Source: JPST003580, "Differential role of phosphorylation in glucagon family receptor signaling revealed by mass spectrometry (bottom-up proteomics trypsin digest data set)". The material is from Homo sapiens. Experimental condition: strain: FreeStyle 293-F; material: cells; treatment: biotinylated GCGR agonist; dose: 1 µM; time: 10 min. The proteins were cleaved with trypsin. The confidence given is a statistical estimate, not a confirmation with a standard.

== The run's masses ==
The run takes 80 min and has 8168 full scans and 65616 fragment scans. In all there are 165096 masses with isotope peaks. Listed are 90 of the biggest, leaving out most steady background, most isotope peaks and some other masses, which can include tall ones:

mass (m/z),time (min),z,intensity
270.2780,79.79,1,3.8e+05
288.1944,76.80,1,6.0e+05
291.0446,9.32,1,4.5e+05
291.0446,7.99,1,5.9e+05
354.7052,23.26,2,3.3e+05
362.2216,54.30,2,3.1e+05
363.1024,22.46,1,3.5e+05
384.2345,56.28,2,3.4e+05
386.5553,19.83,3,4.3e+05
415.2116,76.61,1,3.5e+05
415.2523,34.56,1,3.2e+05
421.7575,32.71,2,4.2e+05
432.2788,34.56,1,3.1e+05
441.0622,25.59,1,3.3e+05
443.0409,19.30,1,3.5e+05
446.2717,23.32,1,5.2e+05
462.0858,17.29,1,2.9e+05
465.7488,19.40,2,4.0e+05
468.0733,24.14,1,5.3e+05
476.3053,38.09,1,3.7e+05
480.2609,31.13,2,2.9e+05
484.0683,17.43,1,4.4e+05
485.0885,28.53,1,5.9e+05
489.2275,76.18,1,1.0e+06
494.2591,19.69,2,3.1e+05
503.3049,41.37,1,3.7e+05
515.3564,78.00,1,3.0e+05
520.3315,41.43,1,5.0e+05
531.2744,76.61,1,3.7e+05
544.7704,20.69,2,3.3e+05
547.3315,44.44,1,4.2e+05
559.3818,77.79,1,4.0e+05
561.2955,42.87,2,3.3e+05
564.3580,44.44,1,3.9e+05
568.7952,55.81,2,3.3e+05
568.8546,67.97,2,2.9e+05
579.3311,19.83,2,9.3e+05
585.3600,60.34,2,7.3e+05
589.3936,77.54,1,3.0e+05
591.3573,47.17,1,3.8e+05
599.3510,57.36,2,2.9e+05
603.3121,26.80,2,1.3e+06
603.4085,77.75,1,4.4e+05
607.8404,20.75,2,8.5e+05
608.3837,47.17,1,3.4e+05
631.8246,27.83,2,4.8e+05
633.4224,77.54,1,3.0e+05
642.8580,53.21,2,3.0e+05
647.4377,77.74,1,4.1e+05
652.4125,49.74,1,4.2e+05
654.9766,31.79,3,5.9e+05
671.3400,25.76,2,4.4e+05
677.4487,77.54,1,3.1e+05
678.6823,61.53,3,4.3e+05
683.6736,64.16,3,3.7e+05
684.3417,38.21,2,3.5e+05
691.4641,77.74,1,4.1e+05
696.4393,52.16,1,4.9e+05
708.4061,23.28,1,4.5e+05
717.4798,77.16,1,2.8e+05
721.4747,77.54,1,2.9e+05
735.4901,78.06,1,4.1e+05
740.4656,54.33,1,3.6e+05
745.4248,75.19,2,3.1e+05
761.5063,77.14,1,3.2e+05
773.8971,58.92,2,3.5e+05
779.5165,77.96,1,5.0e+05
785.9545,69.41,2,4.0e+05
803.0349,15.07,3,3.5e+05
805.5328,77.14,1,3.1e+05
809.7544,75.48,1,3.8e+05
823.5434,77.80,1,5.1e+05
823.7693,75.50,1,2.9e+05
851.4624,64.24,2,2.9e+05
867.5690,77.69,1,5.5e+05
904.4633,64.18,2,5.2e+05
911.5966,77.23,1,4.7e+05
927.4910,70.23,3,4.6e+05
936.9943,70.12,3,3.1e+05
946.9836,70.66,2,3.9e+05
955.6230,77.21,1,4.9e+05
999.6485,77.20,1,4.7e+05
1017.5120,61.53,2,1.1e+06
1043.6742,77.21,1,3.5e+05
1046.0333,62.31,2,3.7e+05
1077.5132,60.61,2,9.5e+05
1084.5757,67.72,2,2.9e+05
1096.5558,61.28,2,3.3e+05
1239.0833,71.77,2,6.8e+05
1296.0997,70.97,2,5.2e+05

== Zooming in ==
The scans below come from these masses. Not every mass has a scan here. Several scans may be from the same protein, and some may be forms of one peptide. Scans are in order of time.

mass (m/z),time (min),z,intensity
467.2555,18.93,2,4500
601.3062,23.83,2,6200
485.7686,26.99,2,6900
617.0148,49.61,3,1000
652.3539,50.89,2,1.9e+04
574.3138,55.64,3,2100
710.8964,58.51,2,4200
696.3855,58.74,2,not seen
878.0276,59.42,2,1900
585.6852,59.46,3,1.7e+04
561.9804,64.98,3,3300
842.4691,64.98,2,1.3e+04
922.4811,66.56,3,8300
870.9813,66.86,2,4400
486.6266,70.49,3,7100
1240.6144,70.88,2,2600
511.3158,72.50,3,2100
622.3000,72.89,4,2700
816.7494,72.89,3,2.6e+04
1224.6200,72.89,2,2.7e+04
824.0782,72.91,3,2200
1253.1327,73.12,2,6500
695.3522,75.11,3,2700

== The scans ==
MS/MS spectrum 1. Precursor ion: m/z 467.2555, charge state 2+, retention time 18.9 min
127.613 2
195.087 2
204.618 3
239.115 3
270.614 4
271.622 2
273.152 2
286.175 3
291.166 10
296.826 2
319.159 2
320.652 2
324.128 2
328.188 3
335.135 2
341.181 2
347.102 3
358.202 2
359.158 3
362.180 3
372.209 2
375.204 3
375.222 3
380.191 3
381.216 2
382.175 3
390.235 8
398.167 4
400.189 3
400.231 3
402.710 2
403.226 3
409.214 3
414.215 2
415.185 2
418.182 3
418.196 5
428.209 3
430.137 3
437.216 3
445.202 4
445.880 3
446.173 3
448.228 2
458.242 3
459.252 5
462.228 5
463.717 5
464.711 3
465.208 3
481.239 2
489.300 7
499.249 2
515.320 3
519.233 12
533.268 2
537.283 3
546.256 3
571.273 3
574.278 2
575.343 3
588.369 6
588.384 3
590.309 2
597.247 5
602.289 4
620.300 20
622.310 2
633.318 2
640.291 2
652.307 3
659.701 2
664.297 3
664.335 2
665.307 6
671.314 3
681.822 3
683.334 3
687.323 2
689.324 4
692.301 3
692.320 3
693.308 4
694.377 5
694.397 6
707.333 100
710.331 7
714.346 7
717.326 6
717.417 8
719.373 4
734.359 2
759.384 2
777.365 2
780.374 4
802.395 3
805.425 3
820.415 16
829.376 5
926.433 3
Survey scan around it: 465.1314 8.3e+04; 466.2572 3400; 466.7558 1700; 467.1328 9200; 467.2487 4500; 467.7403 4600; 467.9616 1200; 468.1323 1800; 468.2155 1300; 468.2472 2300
Fragment assignments: 462.228 [y4] | 533.268 [y5] | 620.300 [y6] | 707.333 [y7] | 820.415 [y8] | 759.384 [b8] | 445.202 [y4-NH3] | 602.289 [y6-H2O] | 689.324 [y7-H2O] | 359.158 [internal ATAD]
First choice: ILSSATADR, very strong, 99%
Source protein: Stalled ribosome sensor GCN1 (GCN1, Q92616)

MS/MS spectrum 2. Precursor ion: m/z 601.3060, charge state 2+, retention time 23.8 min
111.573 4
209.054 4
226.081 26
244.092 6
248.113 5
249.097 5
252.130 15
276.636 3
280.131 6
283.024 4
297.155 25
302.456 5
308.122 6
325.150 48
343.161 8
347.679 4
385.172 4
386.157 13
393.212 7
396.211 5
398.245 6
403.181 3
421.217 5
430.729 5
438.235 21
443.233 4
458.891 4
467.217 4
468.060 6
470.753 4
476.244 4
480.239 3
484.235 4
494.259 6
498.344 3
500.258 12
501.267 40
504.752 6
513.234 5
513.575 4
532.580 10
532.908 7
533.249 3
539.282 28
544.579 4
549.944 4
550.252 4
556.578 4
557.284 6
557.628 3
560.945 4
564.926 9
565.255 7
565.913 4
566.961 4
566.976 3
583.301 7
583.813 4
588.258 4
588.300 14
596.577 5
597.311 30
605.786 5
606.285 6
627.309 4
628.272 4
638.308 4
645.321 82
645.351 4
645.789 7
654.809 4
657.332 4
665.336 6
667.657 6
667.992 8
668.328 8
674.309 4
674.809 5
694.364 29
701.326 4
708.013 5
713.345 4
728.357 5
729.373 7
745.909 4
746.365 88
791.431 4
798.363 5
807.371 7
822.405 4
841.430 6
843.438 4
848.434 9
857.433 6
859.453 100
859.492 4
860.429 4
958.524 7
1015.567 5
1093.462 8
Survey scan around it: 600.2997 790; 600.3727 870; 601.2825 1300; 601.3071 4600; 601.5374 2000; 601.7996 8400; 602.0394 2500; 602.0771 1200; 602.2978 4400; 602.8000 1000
Fragment assignments: 501.267 [y4] | 588.300 [y5] | 645.321 [y6] | 746.365 [y7] | 859.453 [y8] | 958.524 [y9] | 244.092 [b2] | 343.161 [b3] | 484.235 [y4-NH3] | 627.309 [y6-H2O] | 728.357 [y7-H2O] | 470.753 [y9-H2O 2+] | 226.081 [b2-H2O] | 325.150 [b3-H2O] | 438.235 [b4-H2O] | 539.282 [b5-H2O]
First choice: [Carbamidomethyl]-EGVLTGSPEQK, very weak, 30% / E[Carbamidomethyl]GVLTGSPEQK, very weak, 20%
Localization is not certain.
Source protein: Stalled ribosome sensor GCN1 (GCN1, Q92616), if the peptide is right

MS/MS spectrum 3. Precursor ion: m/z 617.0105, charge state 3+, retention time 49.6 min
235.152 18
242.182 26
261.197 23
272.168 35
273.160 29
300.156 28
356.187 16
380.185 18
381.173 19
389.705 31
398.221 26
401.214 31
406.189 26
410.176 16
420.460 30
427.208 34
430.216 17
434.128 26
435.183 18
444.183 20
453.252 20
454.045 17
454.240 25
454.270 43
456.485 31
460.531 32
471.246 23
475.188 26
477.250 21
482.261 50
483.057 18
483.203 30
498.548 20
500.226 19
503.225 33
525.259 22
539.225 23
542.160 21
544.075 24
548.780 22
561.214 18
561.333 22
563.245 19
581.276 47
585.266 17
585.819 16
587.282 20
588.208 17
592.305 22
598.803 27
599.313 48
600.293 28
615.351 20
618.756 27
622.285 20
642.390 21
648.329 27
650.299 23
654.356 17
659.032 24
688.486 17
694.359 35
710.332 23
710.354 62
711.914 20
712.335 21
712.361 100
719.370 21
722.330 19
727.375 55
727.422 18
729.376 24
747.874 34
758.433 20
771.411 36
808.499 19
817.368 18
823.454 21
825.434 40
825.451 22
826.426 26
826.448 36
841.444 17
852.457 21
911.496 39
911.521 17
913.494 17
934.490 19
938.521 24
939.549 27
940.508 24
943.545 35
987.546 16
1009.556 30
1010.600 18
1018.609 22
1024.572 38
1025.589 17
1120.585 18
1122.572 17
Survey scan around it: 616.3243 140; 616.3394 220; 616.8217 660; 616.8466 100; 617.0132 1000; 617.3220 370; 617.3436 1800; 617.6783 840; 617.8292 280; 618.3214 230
Fragment assignments: 454.270 [y3] | 712.361 [y5] | 825.451 [y6] | 938.521 [y7] | 1009.556 [y8] | 242.182 [b2] | 599.313 [b6] | 300.156 [b6 2+] | 727.375 [b7] | 911.496 [b9] | 1024.572 [b10] | 694.359 [y5-H2O] | 852.457 [y15-NH3 2+] | 710.354 [b7-NH3]
First choice: KLDAGNQLALIEELH[Carbamidomethyl]K, moderate, 70%
Source protein: Stalled ribosome sensor GCN1 (GCN1, Q92616), if the peptide is right

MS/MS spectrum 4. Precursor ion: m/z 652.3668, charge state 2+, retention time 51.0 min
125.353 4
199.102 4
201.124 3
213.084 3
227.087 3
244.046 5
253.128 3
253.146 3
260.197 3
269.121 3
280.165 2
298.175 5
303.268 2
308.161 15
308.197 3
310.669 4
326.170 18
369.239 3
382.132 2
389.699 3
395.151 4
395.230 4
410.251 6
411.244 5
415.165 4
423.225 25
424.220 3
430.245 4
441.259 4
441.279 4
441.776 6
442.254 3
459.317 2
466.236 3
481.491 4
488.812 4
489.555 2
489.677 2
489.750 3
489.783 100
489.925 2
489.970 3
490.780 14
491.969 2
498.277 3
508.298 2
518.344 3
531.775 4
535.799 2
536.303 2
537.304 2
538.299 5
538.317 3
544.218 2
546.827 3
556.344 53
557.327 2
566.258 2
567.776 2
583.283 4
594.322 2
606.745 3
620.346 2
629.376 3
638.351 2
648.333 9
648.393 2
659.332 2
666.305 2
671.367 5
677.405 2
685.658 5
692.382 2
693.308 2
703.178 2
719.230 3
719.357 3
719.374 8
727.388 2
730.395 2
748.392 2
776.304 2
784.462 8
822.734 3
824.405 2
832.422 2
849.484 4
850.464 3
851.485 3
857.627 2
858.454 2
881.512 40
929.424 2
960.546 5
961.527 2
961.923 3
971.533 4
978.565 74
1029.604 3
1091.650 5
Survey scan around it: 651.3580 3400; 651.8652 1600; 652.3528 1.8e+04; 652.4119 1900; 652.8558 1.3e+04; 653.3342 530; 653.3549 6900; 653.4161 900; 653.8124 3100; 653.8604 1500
Fragment assignments: 260.197 [y2] | 556.344 [y5] | 671.367 [y6] | 784.462 [y7] | 881.512 [y8] | 441.259 [y8 2+] | 978.565 [y9] | 489.783 [y9 2+] | 1091.650 [y10] | 213.084 [b2] | 326.170 [b3] | 423.225 [b4] | 748.392 [b7] | 441.279 [y4-H2O] | 960.546 [y9-H2O] | 961.527 [y9-NH3] | 308.161 [b3-H2O] | 298.175 [a3] | 395.230 [a4] | 308.197 [internal PLP] | 648.333 [internal PPLDPQ]
First choice: DPLPPLDPQAIK, very strong, 99%
Source protein: Stalled ribosome sensor GCN1 (GCN1, Q92616)

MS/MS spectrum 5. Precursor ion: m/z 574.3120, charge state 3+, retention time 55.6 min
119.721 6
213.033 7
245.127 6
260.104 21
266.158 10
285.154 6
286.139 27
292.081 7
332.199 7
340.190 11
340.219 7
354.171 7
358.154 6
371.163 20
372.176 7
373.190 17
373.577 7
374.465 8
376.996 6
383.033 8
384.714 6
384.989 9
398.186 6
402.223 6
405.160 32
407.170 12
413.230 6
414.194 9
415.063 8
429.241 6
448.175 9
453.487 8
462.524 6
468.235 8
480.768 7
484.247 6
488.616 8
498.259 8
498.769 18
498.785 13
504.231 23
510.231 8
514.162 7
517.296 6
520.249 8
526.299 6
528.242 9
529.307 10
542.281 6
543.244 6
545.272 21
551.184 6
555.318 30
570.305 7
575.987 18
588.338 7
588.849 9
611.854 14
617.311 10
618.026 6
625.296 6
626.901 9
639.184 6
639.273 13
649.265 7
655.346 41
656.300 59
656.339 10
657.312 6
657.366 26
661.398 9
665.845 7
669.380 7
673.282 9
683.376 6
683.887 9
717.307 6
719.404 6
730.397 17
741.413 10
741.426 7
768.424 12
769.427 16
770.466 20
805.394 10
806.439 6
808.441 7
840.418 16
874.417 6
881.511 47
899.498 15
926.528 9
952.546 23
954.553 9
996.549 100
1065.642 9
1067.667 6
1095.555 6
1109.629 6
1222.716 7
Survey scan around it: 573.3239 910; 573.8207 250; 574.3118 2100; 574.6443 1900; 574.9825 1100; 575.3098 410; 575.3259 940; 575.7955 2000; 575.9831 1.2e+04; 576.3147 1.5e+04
Fragment assignments: 526.299 [y4] | 655.346 [y5] | 768.424 [y6] | 384.714 [y6 2+] | 881.511 [y7] | 952.546 [y8] | 1065.642 [y9] | 286.139 [b2] | 414.194 [b4] | 528.242 [b5] | 656.300 [b6] | 840.418 [b8] | 588.338 [y10-H2O 2+] | 510.231 [b5-H2O] | 639.273 [b6-NH3] | 372.176 [internal IEE]
First choice: [Carbamidomethyl]-LDAGNQLALIEELHK, moderate, 70%
Source protein: Stalled ribosome sensor GCN1 (GCN1, Q92616), if the peptide is right

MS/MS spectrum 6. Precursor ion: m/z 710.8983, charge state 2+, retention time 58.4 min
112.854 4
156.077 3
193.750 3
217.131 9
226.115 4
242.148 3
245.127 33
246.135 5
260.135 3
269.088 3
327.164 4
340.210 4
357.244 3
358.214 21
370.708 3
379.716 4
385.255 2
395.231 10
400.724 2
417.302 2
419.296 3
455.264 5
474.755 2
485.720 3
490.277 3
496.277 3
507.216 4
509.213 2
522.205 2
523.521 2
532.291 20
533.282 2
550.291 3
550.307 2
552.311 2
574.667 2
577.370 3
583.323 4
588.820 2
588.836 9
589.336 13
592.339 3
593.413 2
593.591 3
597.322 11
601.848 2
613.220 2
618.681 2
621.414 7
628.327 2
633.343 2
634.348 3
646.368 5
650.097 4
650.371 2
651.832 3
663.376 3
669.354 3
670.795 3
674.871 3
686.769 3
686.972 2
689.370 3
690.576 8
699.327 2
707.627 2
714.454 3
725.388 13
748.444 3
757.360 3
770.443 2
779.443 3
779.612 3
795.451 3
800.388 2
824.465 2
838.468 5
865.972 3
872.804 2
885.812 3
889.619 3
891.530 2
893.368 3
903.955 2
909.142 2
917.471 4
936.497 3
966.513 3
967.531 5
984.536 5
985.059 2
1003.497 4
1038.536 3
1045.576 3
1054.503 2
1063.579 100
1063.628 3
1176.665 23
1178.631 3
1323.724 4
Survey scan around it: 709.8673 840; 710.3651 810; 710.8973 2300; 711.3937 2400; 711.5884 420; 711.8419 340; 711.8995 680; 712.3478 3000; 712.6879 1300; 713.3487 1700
Fragment assignments: 395.231 [y3] | 496.277 [y4] | 597.322 [y5] | 725.388 [y6] | 838.468 [y7] | 966.513 [y8] | 1063.579 [y9] | 532.291 [y9 2+] | 1176.665 [y10] | 588.836 [y10 2+] | 1323.724 [y11] | 245.127 [b2] | 358.214 [b3] | 455.264 [b4] | 583.323 [b5] | 824.465 [b7] | 474.755 [y8-H2O 2+] | 1045.576 [y9-H2O] | 217.131 [a2] | 242.148 [internal QL] | 669.354 [internal PQLQTT] | 589.336 [y10 2+ M+1]
First choice: PFLPQLQTTFTK, very strong, 99%
Source protein: Stalled ribosome sensor GCN1 (GCN1, Q92616)

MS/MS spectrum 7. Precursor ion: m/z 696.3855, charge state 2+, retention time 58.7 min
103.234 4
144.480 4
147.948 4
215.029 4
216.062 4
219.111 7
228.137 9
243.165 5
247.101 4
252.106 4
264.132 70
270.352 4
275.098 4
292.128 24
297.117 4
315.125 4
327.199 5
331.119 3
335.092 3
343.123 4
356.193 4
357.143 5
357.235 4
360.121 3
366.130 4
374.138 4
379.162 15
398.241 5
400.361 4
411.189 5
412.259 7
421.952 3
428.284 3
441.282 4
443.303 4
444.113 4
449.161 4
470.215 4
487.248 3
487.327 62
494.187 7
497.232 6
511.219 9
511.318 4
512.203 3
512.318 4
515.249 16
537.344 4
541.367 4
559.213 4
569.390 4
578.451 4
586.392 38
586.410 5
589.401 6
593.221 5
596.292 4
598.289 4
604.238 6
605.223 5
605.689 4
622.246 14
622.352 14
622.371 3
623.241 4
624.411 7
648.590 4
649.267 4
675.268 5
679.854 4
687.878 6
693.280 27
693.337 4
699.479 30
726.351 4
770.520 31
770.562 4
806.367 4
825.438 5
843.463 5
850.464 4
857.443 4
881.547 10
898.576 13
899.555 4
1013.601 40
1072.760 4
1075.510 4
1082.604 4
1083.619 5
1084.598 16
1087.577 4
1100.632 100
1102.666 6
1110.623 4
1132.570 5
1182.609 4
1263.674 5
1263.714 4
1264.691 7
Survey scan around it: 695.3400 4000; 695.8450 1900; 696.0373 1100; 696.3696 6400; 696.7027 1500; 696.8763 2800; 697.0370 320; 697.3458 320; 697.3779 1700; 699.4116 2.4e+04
Fragment assignments: 487.327 [y4] | 586.392 [y5] | 699.479 [y6] | 770.520 [y7] | 898.576 [y8] | 1013.601 [y9] | 1100.632 [y10] | 1263.714 [y11] | 292.128 [b2] | 379.162 [b3] | 494.187 [b4] | 622.246 [b5] | 693.280 [b6] | 806.367 [b7] | 1132.570 [b10] | 881.547 [y8-NH3] | 441.282 [y8-NH3 2+] | 1082.604 [y10-H2O] | 1083.619 [y10-NH3] | 604.238 [b5-H2O] | 605.223 [b5-NH3] | 675.268 [b6-H2O] | 264.132 [a2] | 687.878 [prec-NH3 2+] | 366.130 [internal YSD] | 398.241 [internal AIVN] | 412.259 [internal QAIV]
First choice: [Carbamidomethyl]-AYSDQAIVNLLK, strong, 85%
Source protein: Stalled ribosome sensor GCN1 (GCN1, Q92616)

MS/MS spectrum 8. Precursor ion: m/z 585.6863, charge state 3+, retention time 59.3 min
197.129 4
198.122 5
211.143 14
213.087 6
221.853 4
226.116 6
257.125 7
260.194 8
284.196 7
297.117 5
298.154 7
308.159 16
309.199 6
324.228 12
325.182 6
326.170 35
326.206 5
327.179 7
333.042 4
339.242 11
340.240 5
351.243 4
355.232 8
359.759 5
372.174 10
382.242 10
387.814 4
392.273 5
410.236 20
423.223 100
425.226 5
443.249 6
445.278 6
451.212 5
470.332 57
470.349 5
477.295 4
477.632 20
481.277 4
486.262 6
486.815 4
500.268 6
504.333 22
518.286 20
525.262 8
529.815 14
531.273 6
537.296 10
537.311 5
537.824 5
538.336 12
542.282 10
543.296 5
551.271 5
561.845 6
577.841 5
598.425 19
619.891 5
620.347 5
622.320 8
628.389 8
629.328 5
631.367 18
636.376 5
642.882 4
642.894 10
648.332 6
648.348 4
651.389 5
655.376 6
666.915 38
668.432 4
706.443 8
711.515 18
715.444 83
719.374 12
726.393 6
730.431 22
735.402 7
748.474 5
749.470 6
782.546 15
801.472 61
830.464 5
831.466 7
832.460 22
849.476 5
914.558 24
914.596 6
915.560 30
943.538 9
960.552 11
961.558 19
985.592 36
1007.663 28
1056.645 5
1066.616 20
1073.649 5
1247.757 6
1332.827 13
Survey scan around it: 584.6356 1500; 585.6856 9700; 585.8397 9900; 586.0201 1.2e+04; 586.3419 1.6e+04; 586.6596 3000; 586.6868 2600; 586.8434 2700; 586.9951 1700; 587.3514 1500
Compared with scan 4, this peptide measures about 451.32 Da heavier. The peaks in common include that scan's b2, b3, b4 and y2. Moved by the same mass, divided by the ion's charge: scan 4's y5 to 1007.663 (y9 here), y8 to 1332.827 (y12 here), y8 2+ to 666.915 (y12 2+ here), y9 2+ to 715.444 (y13 2+ here).
Fragment assignments: 260.194 [y2] | 470.332 [y4] | 598.425 [y5] | 711.515 [y6] | 782.546 [y7] | 1007.663 [y9] | 504.333 [y9 2+] | 561.845 [y10 2+] | 1332.827 [y12] | 666.915 [y12 2+] | 715.444 [y13 2+] | 477.295 [y13 3+] | 213.087 [b2] | 326.170 [b3] | 423.223 [b4] | 706.443 [y13-H2O 2+] | 308.159 [b3-H2O] | 324.228 [internal PIL] | 410.236 [internal PQAI] | 538.336 [internal PQAIK] | 622.320 [internal PLDPQA] | 648.332 [internal PPLDPQ]
First choice: DPLPPLDPQAIKPILK, very strong, 99%
Source protein: Stalled ribosome sensor GCN1 (GCN1, Q92616)
Probable co-eluting peptide: NAAIAVLEELK, charge 2, m/z 585.84; its peaks: 257.125 [b3] | 631.367 [y5] | 730.431 [y6] | 801.472 [y7] | 914.558 [y8] | 985.592 [y9]

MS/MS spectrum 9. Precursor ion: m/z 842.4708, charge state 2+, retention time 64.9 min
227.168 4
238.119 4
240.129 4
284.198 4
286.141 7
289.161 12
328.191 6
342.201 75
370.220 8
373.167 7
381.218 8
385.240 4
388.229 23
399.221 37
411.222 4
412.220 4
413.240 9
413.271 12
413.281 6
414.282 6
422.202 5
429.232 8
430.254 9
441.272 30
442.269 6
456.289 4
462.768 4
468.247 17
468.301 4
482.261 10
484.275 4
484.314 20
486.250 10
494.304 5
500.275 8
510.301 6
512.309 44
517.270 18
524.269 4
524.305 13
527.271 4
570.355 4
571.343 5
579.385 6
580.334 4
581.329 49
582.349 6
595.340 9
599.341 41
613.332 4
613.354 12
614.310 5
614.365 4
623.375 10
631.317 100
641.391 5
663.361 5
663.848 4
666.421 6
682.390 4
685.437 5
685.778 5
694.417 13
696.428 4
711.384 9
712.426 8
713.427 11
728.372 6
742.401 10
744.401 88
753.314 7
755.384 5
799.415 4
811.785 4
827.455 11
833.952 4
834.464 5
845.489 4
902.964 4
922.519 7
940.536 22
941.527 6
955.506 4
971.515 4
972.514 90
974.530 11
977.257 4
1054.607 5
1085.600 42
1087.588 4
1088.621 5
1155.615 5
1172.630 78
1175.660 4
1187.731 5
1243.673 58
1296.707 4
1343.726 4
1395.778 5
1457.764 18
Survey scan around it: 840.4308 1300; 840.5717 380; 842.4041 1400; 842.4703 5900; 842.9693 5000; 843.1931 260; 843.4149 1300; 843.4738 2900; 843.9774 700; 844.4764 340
Fragment assignments: 289.161 [y2] | 388.229 [y3] | 517.270 [y4] | 631.317 [y5] | 744.401 [y6] | 972.514 [y8] | 1085.600 [y9] | 1172.630 [y10] | 1243.673 [y11] | 1457.764 [y13] | 342.201 [b3] | 441.272 [b4] | 512.309 [b5] | 599.341 [b6] | 712.426 [b7] | 940.536 [b9] | 1296.707 [b12] | 1395.778 [b13] | 370.220 [y3-H2O] | 613.332 [y11-H2O 2+] | 663.361 [y12-NH3 2+] | 494.304 [b5-H2O] | 581.329 [b6-H2O] | 694.417 [b7-H2O] | 922.519 [b9-H2O] | 484.314 [a5] | 571.343 [a6] | 833.952 [prec-NH3 2+] | 286.141 [internal DVA]
First choice: ILDVASLEVLNEVNR, very strong, 99%
Source protein: Stalled ribosome sensor GCN1 (GCN1, Q92616)

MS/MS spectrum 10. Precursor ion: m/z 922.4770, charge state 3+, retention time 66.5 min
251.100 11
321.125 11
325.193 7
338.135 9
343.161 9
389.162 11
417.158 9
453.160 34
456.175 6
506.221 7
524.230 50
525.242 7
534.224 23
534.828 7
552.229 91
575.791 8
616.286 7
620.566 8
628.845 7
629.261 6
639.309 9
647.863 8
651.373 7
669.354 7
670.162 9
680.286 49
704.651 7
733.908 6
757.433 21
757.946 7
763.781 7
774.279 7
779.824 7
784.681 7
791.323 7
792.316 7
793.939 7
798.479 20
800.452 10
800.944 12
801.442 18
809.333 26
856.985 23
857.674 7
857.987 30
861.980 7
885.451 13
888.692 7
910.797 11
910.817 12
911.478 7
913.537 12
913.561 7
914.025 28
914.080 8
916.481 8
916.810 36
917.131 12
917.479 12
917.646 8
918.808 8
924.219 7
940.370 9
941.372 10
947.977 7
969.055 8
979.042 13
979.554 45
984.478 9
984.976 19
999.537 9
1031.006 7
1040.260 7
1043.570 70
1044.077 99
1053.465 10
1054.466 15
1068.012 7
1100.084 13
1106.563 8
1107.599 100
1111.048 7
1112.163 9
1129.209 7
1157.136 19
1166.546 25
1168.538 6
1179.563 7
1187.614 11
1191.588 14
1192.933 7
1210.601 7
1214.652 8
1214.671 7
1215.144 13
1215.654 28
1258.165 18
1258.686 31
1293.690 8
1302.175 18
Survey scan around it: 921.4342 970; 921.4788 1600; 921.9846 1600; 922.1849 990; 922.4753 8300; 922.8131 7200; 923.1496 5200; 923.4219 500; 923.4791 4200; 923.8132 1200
Fragment assignments: 798.479 [y8] | 800.452 [y16 2+] | 856.985 [y17 2+] | 913.537 [y18 2+] | 979.042 [y19 2+] | 1043.570 [y20 2+] | 1107.599 [y21 2+] | 1157.136 [y22 2+] | 1214.652 [y23 2+] | 1258.165 [y24 2+] | 251.100 [b2] | 338.135 [b3] | 453.160 [b4] | 552.229 [b5] | 680.286 [b6] | 809.333 [b7] | 940.370 [b8] | 1053.465 [b9] | 1166.546 [b10] | 984.478 [b18 2+] | 534.224 [b5-H2O] | 791.323 [b7-H2O] | 792.316 [b7-NH3] | 916.481 [prec-H2O 3+] | 916.810 [prec-NH3 3+] | 343.161 [internal DVQ] | 941.372 [b8 M+1] | 984.976 [b18 2+ M+1] | 1044.077 [y20 2+ M+1] | 1215.144 [y23 2+ M+1] | 1215.654 [y23 2+ M+2]
First choice: YSSDVQEMILSSATADRIPIAVSGVR, strong, 90%
Source protein: Stalled ribosome sensor GCN1 (GCN1, Q92616)

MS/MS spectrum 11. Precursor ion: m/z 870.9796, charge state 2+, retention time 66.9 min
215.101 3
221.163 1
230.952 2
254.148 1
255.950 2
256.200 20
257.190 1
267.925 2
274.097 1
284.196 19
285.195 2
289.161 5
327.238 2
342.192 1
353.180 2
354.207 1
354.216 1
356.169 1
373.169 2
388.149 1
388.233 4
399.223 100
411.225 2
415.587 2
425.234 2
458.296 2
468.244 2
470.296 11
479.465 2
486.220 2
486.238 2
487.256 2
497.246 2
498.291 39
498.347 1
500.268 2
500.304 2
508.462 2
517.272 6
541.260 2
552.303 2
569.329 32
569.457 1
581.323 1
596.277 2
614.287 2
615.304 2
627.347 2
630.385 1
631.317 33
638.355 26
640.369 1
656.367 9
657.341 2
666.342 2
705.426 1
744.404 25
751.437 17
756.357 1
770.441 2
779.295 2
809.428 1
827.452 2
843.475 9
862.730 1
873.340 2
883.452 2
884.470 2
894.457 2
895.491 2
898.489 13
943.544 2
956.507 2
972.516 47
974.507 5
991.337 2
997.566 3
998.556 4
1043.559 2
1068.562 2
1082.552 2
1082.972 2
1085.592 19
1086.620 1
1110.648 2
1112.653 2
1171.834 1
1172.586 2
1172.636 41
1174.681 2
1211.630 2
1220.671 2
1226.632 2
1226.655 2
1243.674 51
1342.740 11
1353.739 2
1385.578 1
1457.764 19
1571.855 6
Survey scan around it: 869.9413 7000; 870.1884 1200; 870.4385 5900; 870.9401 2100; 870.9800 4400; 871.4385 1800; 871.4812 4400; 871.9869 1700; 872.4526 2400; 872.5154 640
Against scan 9, this peptide measures about 57.02 Da heavier. Recurring here: scan 9's y4, y5, y6, y8, y9, y10, y11 and y13. Shifted by that mass: that scan's b3 to 399.223, b4 to 498.291, b5 to 569.329, b6 to 656.367, b9 to 997.566.
Fragment assignments: 289.161 [y2] | 388.233 [y3] | 517.272 [y4] | 631.317 [y5] | 744.404 [y6] | 843.475 [y7] | 972.516 [y8] | 1085.592 [y9] | 1172.636 [y10] | 1243.674 [y11] | 1342.740 [y12] | 1457.764 [y13] | 284.196 [b2] | 399.223 [b3] | 498.291 [b4] | 569.329 [b5] | 656.367 [b6] | 898.489 [b8] | 997.566 [b9] | 1110.648 [b10] | 1353.739 [b12] | 614.287 [y5-NH3] | 1068.562 [y9-NH3] | 1226.632 [y11-NH3] | 638.355 [b6-H2O] | 751.437 [b7-H2O] | 256.200 [a2]
First choice: [Carbamidomethyl]-ILDVASLEVLNEVNR, moderate, 75%
Source protein: Stalled ribosome sensor GCN1 (GCN1, Q92616), if the peptide is right

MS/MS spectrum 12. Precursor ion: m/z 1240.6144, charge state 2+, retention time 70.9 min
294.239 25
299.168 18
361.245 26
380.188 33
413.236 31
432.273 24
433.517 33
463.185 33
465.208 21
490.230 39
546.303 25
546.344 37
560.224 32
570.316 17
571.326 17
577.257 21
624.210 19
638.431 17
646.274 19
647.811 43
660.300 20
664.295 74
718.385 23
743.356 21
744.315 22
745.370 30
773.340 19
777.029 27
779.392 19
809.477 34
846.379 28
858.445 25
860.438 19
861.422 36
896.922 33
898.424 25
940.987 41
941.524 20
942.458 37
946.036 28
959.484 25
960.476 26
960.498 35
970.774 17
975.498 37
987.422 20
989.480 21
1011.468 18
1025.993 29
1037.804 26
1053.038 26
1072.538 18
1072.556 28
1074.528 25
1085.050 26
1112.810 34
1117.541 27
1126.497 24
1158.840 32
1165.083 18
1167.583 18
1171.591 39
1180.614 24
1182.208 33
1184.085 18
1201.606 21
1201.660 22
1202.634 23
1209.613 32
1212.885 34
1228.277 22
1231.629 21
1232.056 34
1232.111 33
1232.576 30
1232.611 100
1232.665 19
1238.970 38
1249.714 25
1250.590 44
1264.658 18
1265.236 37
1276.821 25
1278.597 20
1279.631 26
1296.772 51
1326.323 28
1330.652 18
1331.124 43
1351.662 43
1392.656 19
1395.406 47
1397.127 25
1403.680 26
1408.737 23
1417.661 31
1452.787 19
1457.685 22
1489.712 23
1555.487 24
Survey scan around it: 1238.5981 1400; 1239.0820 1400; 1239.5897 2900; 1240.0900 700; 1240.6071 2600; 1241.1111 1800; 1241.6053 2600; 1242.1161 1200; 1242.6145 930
Fragment assignments: -
First choice: not identified

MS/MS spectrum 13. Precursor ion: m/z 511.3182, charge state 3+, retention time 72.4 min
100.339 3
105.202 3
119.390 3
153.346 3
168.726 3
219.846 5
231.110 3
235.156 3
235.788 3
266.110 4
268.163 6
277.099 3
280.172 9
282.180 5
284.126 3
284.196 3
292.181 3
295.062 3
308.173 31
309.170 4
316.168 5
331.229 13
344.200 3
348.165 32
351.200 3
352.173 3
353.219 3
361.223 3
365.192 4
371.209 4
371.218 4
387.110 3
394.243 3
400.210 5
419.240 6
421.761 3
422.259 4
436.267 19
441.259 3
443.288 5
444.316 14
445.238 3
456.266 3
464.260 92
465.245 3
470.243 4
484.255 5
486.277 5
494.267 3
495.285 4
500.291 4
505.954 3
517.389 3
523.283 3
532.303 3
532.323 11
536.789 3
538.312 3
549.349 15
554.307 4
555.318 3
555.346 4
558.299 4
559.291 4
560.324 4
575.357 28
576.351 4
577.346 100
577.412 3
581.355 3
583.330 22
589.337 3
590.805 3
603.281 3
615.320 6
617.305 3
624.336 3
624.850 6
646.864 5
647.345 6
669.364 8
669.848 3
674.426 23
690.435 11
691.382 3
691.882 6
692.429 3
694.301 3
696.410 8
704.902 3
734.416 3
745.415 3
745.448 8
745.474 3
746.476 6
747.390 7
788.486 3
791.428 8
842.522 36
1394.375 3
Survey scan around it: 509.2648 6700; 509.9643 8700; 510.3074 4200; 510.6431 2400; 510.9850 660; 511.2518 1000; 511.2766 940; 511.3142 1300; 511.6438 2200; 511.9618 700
Fragment assignments: 331.229 [y3] | 444.316 [y4] | 575.357 [y5] | 674.426 [y6] | 745.474 [y7] | 842.522 [y8] | 421.761 [y8 2+] | 308.173 [b2] | 365.192 [b3] | 464.260 [b4] | 577.346 [b5] | 690.435 [b6] | 394.243 [b7 2+] | 280.172 [a2] | 436.267 [a4] | 549.349 [a5] | 268.163 [internal PAV] | 282.180 [internal LPA] | 316.168 [internal MLA] | 344.200 [internal VML] | 583.330 [internal PAVMLA]
First choice: [Carbamidomethyl]-HLGVILPAVMLALK, weak, 60% / H[Carbamidomethyl]LGVILPAVMLALK, very weak, 15%
Localization is not certain.
Source protein: Stalled ribosome sensor GCN1 (GCN1, Q92616), if the peptide is right

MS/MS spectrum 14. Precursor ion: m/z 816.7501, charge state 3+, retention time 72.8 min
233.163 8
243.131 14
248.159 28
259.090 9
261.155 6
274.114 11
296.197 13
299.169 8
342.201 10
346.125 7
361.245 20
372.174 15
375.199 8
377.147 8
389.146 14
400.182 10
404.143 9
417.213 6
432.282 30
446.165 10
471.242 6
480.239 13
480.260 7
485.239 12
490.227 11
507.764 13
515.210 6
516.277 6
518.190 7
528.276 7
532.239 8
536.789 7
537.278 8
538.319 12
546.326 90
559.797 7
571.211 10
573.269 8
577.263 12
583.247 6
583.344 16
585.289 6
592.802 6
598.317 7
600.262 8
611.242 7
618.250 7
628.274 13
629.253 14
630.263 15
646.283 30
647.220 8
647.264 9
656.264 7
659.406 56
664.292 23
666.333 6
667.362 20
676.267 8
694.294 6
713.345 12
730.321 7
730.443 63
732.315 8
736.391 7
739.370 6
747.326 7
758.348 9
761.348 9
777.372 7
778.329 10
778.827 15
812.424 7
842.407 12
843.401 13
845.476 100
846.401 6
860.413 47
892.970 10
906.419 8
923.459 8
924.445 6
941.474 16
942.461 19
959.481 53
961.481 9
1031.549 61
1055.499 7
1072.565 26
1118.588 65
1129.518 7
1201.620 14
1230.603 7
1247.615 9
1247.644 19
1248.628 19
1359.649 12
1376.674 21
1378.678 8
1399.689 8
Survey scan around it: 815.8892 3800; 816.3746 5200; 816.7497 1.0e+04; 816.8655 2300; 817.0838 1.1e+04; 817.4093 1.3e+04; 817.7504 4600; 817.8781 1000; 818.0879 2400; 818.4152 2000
Fragment assignments: 248.159 [y2] | 361.245 [y3] | 432.282 [y4] | 546.326 [y5] | 659.406 [y6] | 730.443 [y7] | 845.476 [y8] | 1031.549 [y9] | 516.277 [y9 2+] | 1118.588 [y10] | 559.797 [y10 2+] | 1247.615 [y11] | 1376.674 [y12] | 892.970 [y16 2+] | 261.155 [b2] | 375.199 [b3] | 490.227 [b4] | 577.263 [b5] | 664.292 [b6] | 761.348 [b7] | 860.413 [b8] | 959.481 [b9] | 1072.565 [b10] | 1201.620 [b11] | 507.764 [y9-NH3 2+] | 1230.603 [y11-NH3] | 1359.649 [y12-NH3] | 646.283 [b6-H2O] | 647.264 [b6-NH3] | 842.407 [b8-H2O] | 843.401 [b8-NH3] | 941.474 [b9-H2O] | 942.461 [b9-NH3] | 1399.689 [b13-H2O] | 233.163 [a2] | 243.131 [internal LE] | 259.090 [internal EE] | 296.197 [internal PVV] | 299.169 [internal ALN] | 342.201 [internal VLE] | 346.125 [internal EES] | 372.174 [internal LEE] | 377.147 [internal FND] | 389.146 [internal SWD] | 404.143 [internal NDSS] | 471.242 [internal VLEE] | 518.190 [internal ESWD] | 538.319 [internal PVVLE] | 667.362 [internal PVVLEE]
First choice: LFNDSSPVVLEESWDALNAITK, very strong, 99%
Source protein: Stalled ribosome sensor GCN1 (GCN1, Q92616)

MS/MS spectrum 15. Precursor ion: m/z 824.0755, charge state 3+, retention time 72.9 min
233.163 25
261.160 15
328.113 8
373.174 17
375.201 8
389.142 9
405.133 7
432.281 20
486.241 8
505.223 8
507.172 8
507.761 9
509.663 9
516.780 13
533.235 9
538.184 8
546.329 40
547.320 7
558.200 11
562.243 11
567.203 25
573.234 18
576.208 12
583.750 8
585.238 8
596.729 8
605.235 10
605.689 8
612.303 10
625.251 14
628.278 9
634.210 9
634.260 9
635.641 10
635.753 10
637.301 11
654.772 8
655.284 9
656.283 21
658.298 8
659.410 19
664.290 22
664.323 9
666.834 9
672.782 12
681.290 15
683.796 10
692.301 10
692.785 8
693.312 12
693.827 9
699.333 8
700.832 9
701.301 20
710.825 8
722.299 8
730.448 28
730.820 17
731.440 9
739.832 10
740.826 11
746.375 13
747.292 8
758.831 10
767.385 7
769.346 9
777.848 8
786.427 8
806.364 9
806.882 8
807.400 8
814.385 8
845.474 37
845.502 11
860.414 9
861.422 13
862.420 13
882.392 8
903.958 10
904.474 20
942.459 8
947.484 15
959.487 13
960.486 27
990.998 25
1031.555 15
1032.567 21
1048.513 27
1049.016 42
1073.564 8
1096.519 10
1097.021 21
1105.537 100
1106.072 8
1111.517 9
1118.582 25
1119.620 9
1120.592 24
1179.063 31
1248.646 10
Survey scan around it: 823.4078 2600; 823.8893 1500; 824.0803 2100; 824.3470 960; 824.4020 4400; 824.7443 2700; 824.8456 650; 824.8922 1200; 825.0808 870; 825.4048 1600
Against scan 14, the neutral mass is about 21.98 Da heavier. The peaks in common include scan 14's b9, y4, y5, y6, y7, y8, y9 and y10. Moved by the same mass, divided by the ion's charge: scan 14's y16 2+ to 903.958.
Fragment assignments: 432.281 [y4] | 546.329 [y5] | 659.410 [y6] | 730.448 [y7] | 845.474 [y8] | 1031.555 [y9] | 1118.582 [y10] | 903.958 [y16 2+] | 947.484 [y17 2+] | 990.998 [y18 2+] | 1048.513 [y19 2+] | 1105.537 [y20 2+] | 1179.063 [y21 2+] | 261.160 [b2] | 375.201 [b3] | 664.290 [b6] | 860.414 [b8] | 959.487 [b9] | 507.761 [y9-NH3 2+] | 1096.519 [y20-H2O 2+] | 1097.021 [y20-NH3 2+] | 942.459 [b9-NH3] | 233.163 [a2] | 1049.016 [y19 2+ M+1]
First choice: LFNDSSPVVLEESWDALNAITK with a sodium ion in place of a proton (+21.982 Da); the site is not settled, strong, 90%
Source protein: Stalled ribosome sensor GCN1 (GCN1, Q92616)

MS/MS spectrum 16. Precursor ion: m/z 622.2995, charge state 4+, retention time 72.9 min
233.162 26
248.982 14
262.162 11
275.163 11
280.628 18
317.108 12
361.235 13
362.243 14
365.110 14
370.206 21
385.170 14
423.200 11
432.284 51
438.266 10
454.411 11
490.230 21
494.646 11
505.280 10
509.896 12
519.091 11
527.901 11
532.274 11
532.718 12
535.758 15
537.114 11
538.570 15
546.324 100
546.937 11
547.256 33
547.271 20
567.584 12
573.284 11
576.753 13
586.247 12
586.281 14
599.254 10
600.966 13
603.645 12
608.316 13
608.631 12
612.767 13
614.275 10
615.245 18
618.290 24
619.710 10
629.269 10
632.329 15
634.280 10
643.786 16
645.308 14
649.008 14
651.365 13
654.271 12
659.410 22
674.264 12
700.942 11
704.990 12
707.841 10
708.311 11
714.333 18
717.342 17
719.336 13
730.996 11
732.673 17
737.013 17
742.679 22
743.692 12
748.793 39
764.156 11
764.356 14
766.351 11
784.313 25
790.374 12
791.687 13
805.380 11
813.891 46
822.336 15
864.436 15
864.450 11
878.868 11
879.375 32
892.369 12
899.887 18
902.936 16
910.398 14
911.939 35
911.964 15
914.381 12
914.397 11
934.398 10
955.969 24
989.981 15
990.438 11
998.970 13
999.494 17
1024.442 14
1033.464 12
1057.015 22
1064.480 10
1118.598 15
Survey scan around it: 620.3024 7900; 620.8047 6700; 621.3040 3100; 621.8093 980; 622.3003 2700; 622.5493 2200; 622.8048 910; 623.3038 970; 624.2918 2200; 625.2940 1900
Fragment assignments: 432.284 [y4] | 546.324 [y5] | 659.410 [y6] | 1118.598 [y10] | 764.356 [y13 2+] | 813.891 [y14 2+] | 911.939 [y16 2+] | 998.970 [y18 2+] | 490.230 [b4] | 805.380 [y14-NH3 2+] | 902.936 [y16-H2O 2+] | 989.981 [y18-H2O 2+] | 233.162 [a2] | 317.108 [internal NDS]
First choice: LFNDSSPVVLEESWDALNAITK and a calcium ion in place of two protons (+37.947 Da), position not fixed by the fragments, weak, 40%
Source protein: Stalled ribosome sensor GCN1 (GCN1, Q92616), if the peptide is right

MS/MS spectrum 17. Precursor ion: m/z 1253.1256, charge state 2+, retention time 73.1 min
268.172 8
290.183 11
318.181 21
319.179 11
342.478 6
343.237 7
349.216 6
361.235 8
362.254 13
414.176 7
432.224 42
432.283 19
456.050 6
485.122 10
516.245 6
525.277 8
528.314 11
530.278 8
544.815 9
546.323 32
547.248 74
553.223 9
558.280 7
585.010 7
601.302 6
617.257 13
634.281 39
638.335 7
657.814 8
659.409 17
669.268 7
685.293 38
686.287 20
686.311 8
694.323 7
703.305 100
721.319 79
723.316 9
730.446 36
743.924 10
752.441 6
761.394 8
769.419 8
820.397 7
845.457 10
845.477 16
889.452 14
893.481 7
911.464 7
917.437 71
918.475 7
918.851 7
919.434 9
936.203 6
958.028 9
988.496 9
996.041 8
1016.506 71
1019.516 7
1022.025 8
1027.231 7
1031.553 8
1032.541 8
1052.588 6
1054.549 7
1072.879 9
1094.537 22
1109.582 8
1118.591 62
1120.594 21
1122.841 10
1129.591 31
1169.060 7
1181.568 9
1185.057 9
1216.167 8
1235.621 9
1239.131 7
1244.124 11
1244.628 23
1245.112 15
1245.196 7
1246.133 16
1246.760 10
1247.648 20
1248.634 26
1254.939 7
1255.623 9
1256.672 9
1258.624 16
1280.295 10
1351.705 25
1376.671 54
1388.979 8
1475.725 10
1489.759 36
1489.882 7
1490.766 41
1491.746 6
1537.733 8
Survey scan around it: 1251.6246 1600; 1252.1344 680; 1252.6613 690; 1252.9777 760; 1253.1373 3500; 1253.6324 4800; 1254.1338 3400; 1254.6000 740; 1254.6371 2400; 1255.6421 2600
Compared with scan 14, the neutral mass is about 57.01 Da heavier. Recurring here: that scan's y4, y5, y6, y7, y8, y9, y10 and y12. Moved by the same mass: scan 14's b4 to 547.248, b5 to 634.281, b8 to 917.437, b9 to 1016.506, b10 to 1129.591.
Fragment assignments: 432.283 [y4] | 546.323 [y5] | 659.409 [y6] | 730.446 [y7] | 845.477 [y8] | 1031.553 [y9] | 1118.591 [y10] | 1376.671 [y12] | 1489.759 [y13] | 1094.537 [y20 2+] | 318.181 [b2] | 432.224 [b3] | 547.248 [b4] | 634.281 [b5] | 721.319 [b6] | 917.437 [b8] | 1016.506 [b9] | 1129.591 [b10] | 1258.624 [b11] | 343.237 [y3-H2O] | 528.314 [y5-H2O] | 617.257 [b5-NH3] | 703.305 [b6-H2O] | 290.183 [a2] | 1244.124 [prec-H2O 2+] | 1244.628 [prec-NH3 2+] | 1490.766 [y13 M+1]
First choice: [Carbamidomethyl]-LFNDSSPVVLEESWDALNAITK, moderate, 75%
Source protein: Stalled ribosome sensor GCN1 (GCN1, Q92616), if the peptide is right

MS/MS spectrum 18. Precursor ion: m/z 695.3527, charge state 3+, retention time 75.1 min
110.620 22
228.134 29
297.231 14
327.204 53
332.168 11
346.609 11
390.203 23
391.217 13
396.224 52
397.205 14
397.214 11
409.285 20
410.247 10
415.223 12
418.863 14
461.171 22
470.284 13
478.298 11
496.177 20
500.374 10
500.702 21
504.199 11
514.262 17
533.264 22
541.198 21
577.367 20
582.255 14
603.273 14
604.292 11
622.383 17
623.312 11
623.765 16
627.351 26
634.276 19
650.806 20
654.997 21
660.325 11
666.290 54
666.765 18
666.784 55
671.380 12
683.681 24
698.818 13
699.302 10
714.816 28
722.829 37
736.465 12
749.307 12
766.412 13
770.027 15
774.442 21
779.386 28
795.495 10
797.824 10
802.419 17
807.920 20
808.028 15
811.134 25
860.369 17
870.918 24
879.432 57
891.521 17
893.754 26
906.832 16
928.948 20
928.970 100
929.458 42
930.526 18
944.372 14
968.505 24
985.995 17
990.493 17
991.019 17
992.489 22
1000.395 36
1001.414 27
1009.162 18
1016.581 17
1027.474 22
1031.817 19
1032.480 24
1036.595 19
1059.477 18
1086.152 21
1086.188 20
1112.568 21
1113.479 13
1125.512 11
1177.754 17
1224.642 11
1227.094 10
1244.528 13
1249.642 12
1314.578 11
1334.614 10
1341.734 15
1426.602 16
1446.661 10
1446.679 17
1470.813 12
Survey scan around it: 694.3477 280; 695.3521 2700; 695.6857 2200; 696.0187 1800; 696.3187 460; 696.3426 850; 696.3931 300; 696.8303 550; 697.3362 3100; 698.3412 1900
Fragment assignments: 390.203 [y3] | 634.276 [y5] | 749.307 [y6] | 1000.395 [y8] | 500.702 [y8 2+] | 1113.479 [y9] | 1244.528 [y10] | 666.290 [y11 2+] | 722.829 [y12 2+] | 879.432 [y15 2+] | 928.970 [y16 2+] | 228.134 [b2] | 327.204 [b3] | 870.918 [y15-NH3 2+] | 396.224 [b4-H2O] | 397.205 [b4-NH3] | 622.383 [b6-H2O] | 736.465 [b7-NH3] | 496.177 [internal GH[Carbamidomethyl]DE]
First choice: NIVSLLLSMLGH[Carbamidomethyl]DEDNTR, moderate, 75%
Source protein: Stalled ribosome sensor GCN1 (GCN1, Q92616), if the peptide is right

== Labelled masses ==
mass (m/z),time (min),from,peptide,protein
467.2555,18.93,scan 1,ILSSATADR,GCN1
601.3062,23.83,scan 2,[Carbamidomethyl]-EGVLTGSPEQK (only a guess),"GCN1, if the peptide is right"
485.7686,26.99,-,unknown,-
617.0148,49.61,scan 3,KLDAGNQLALIEELH[Carbamidomethyl]K (uncertain),"GCN1, if the peptide is right"
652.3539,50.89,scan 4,DPLPPLDPQAIK,GCN1
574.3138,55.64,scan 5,[Carbamidomethyl]-LDAGNQLALIEELHK (uncertain),"GCN1, if the peptide is right"
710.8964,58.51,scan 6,PFLPQLQTTFTK,GCN1
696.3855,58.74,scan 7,[Carbamidomethyl]-AYSDQAIVNLLK,GCN1
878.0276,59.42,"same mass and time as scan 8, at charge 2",DPLPPLDPQAIKPILK,GCN1
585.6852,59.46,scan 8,DPLPPLDPQAIKPILK,GCN1
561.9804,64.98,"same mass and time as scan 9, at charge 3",ILDVASLEVLNEVNR,GCN1
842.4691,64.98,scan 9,ILDVASLEVLNEVNR,GCN1
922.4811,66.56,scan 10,YSSDVQEMILSSATADRIPIAVSGVR,GCN1
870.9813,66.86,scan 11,[Carbamidomethyl]-ILDVASLEVLNEVNR (uncertain),"GCN1, if the peptide is right"
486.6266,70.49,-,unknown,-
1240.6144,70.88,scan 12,unknown,-
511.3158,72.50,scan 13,[Carbamidomethyl]-HLGVILPAVMLALK (uncertain),"GCN1, if the peptide is right"
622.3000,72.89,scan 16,"LFNDSSPVVLEESWDALNAITK, carrying a calcium ion in place of two protons (+37.947 Da) at an undetermined site (only a guess)","GCN1, if the peptide is right"
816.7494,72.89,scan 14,LFNDSSPVVLEESWDALNAITK,GCN1
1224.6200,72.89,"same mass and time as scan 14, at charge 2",LFNDSSPVVLEESWDALNAITK,GCN1
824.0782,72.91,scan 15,"LFNDSSPVVLEESWDALNAITK plus a sodium ion in place of a proton (+21.982 Da), site not determined",GCN1
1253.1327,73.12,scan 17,[Carbamidomethyl]-LFNDSSPVVLEESWDALNAITK (uncertain),"GCN1, if the peptide is right"
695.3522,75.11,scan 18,NIVSLLLSMLGH[Carbamidomethyl]DEDNTR (uncertain),"GCN1, if the peptide is right"

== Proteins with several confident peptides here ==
- Scans 1, 4, 6, 7, 8, 9, 10, 14 and 15: 8 peptides of Stalled ribosome sensor GCN1 (GCN1, Q92616). These scans cover residues 2200-2221, 2343-2354, 2505-2530, 2580-2595, 2610-2621 and 2635-2649 of its 2671 residues. Scans 2, 3, 5, 11, 13, 16, 17 and 18 may belong here too.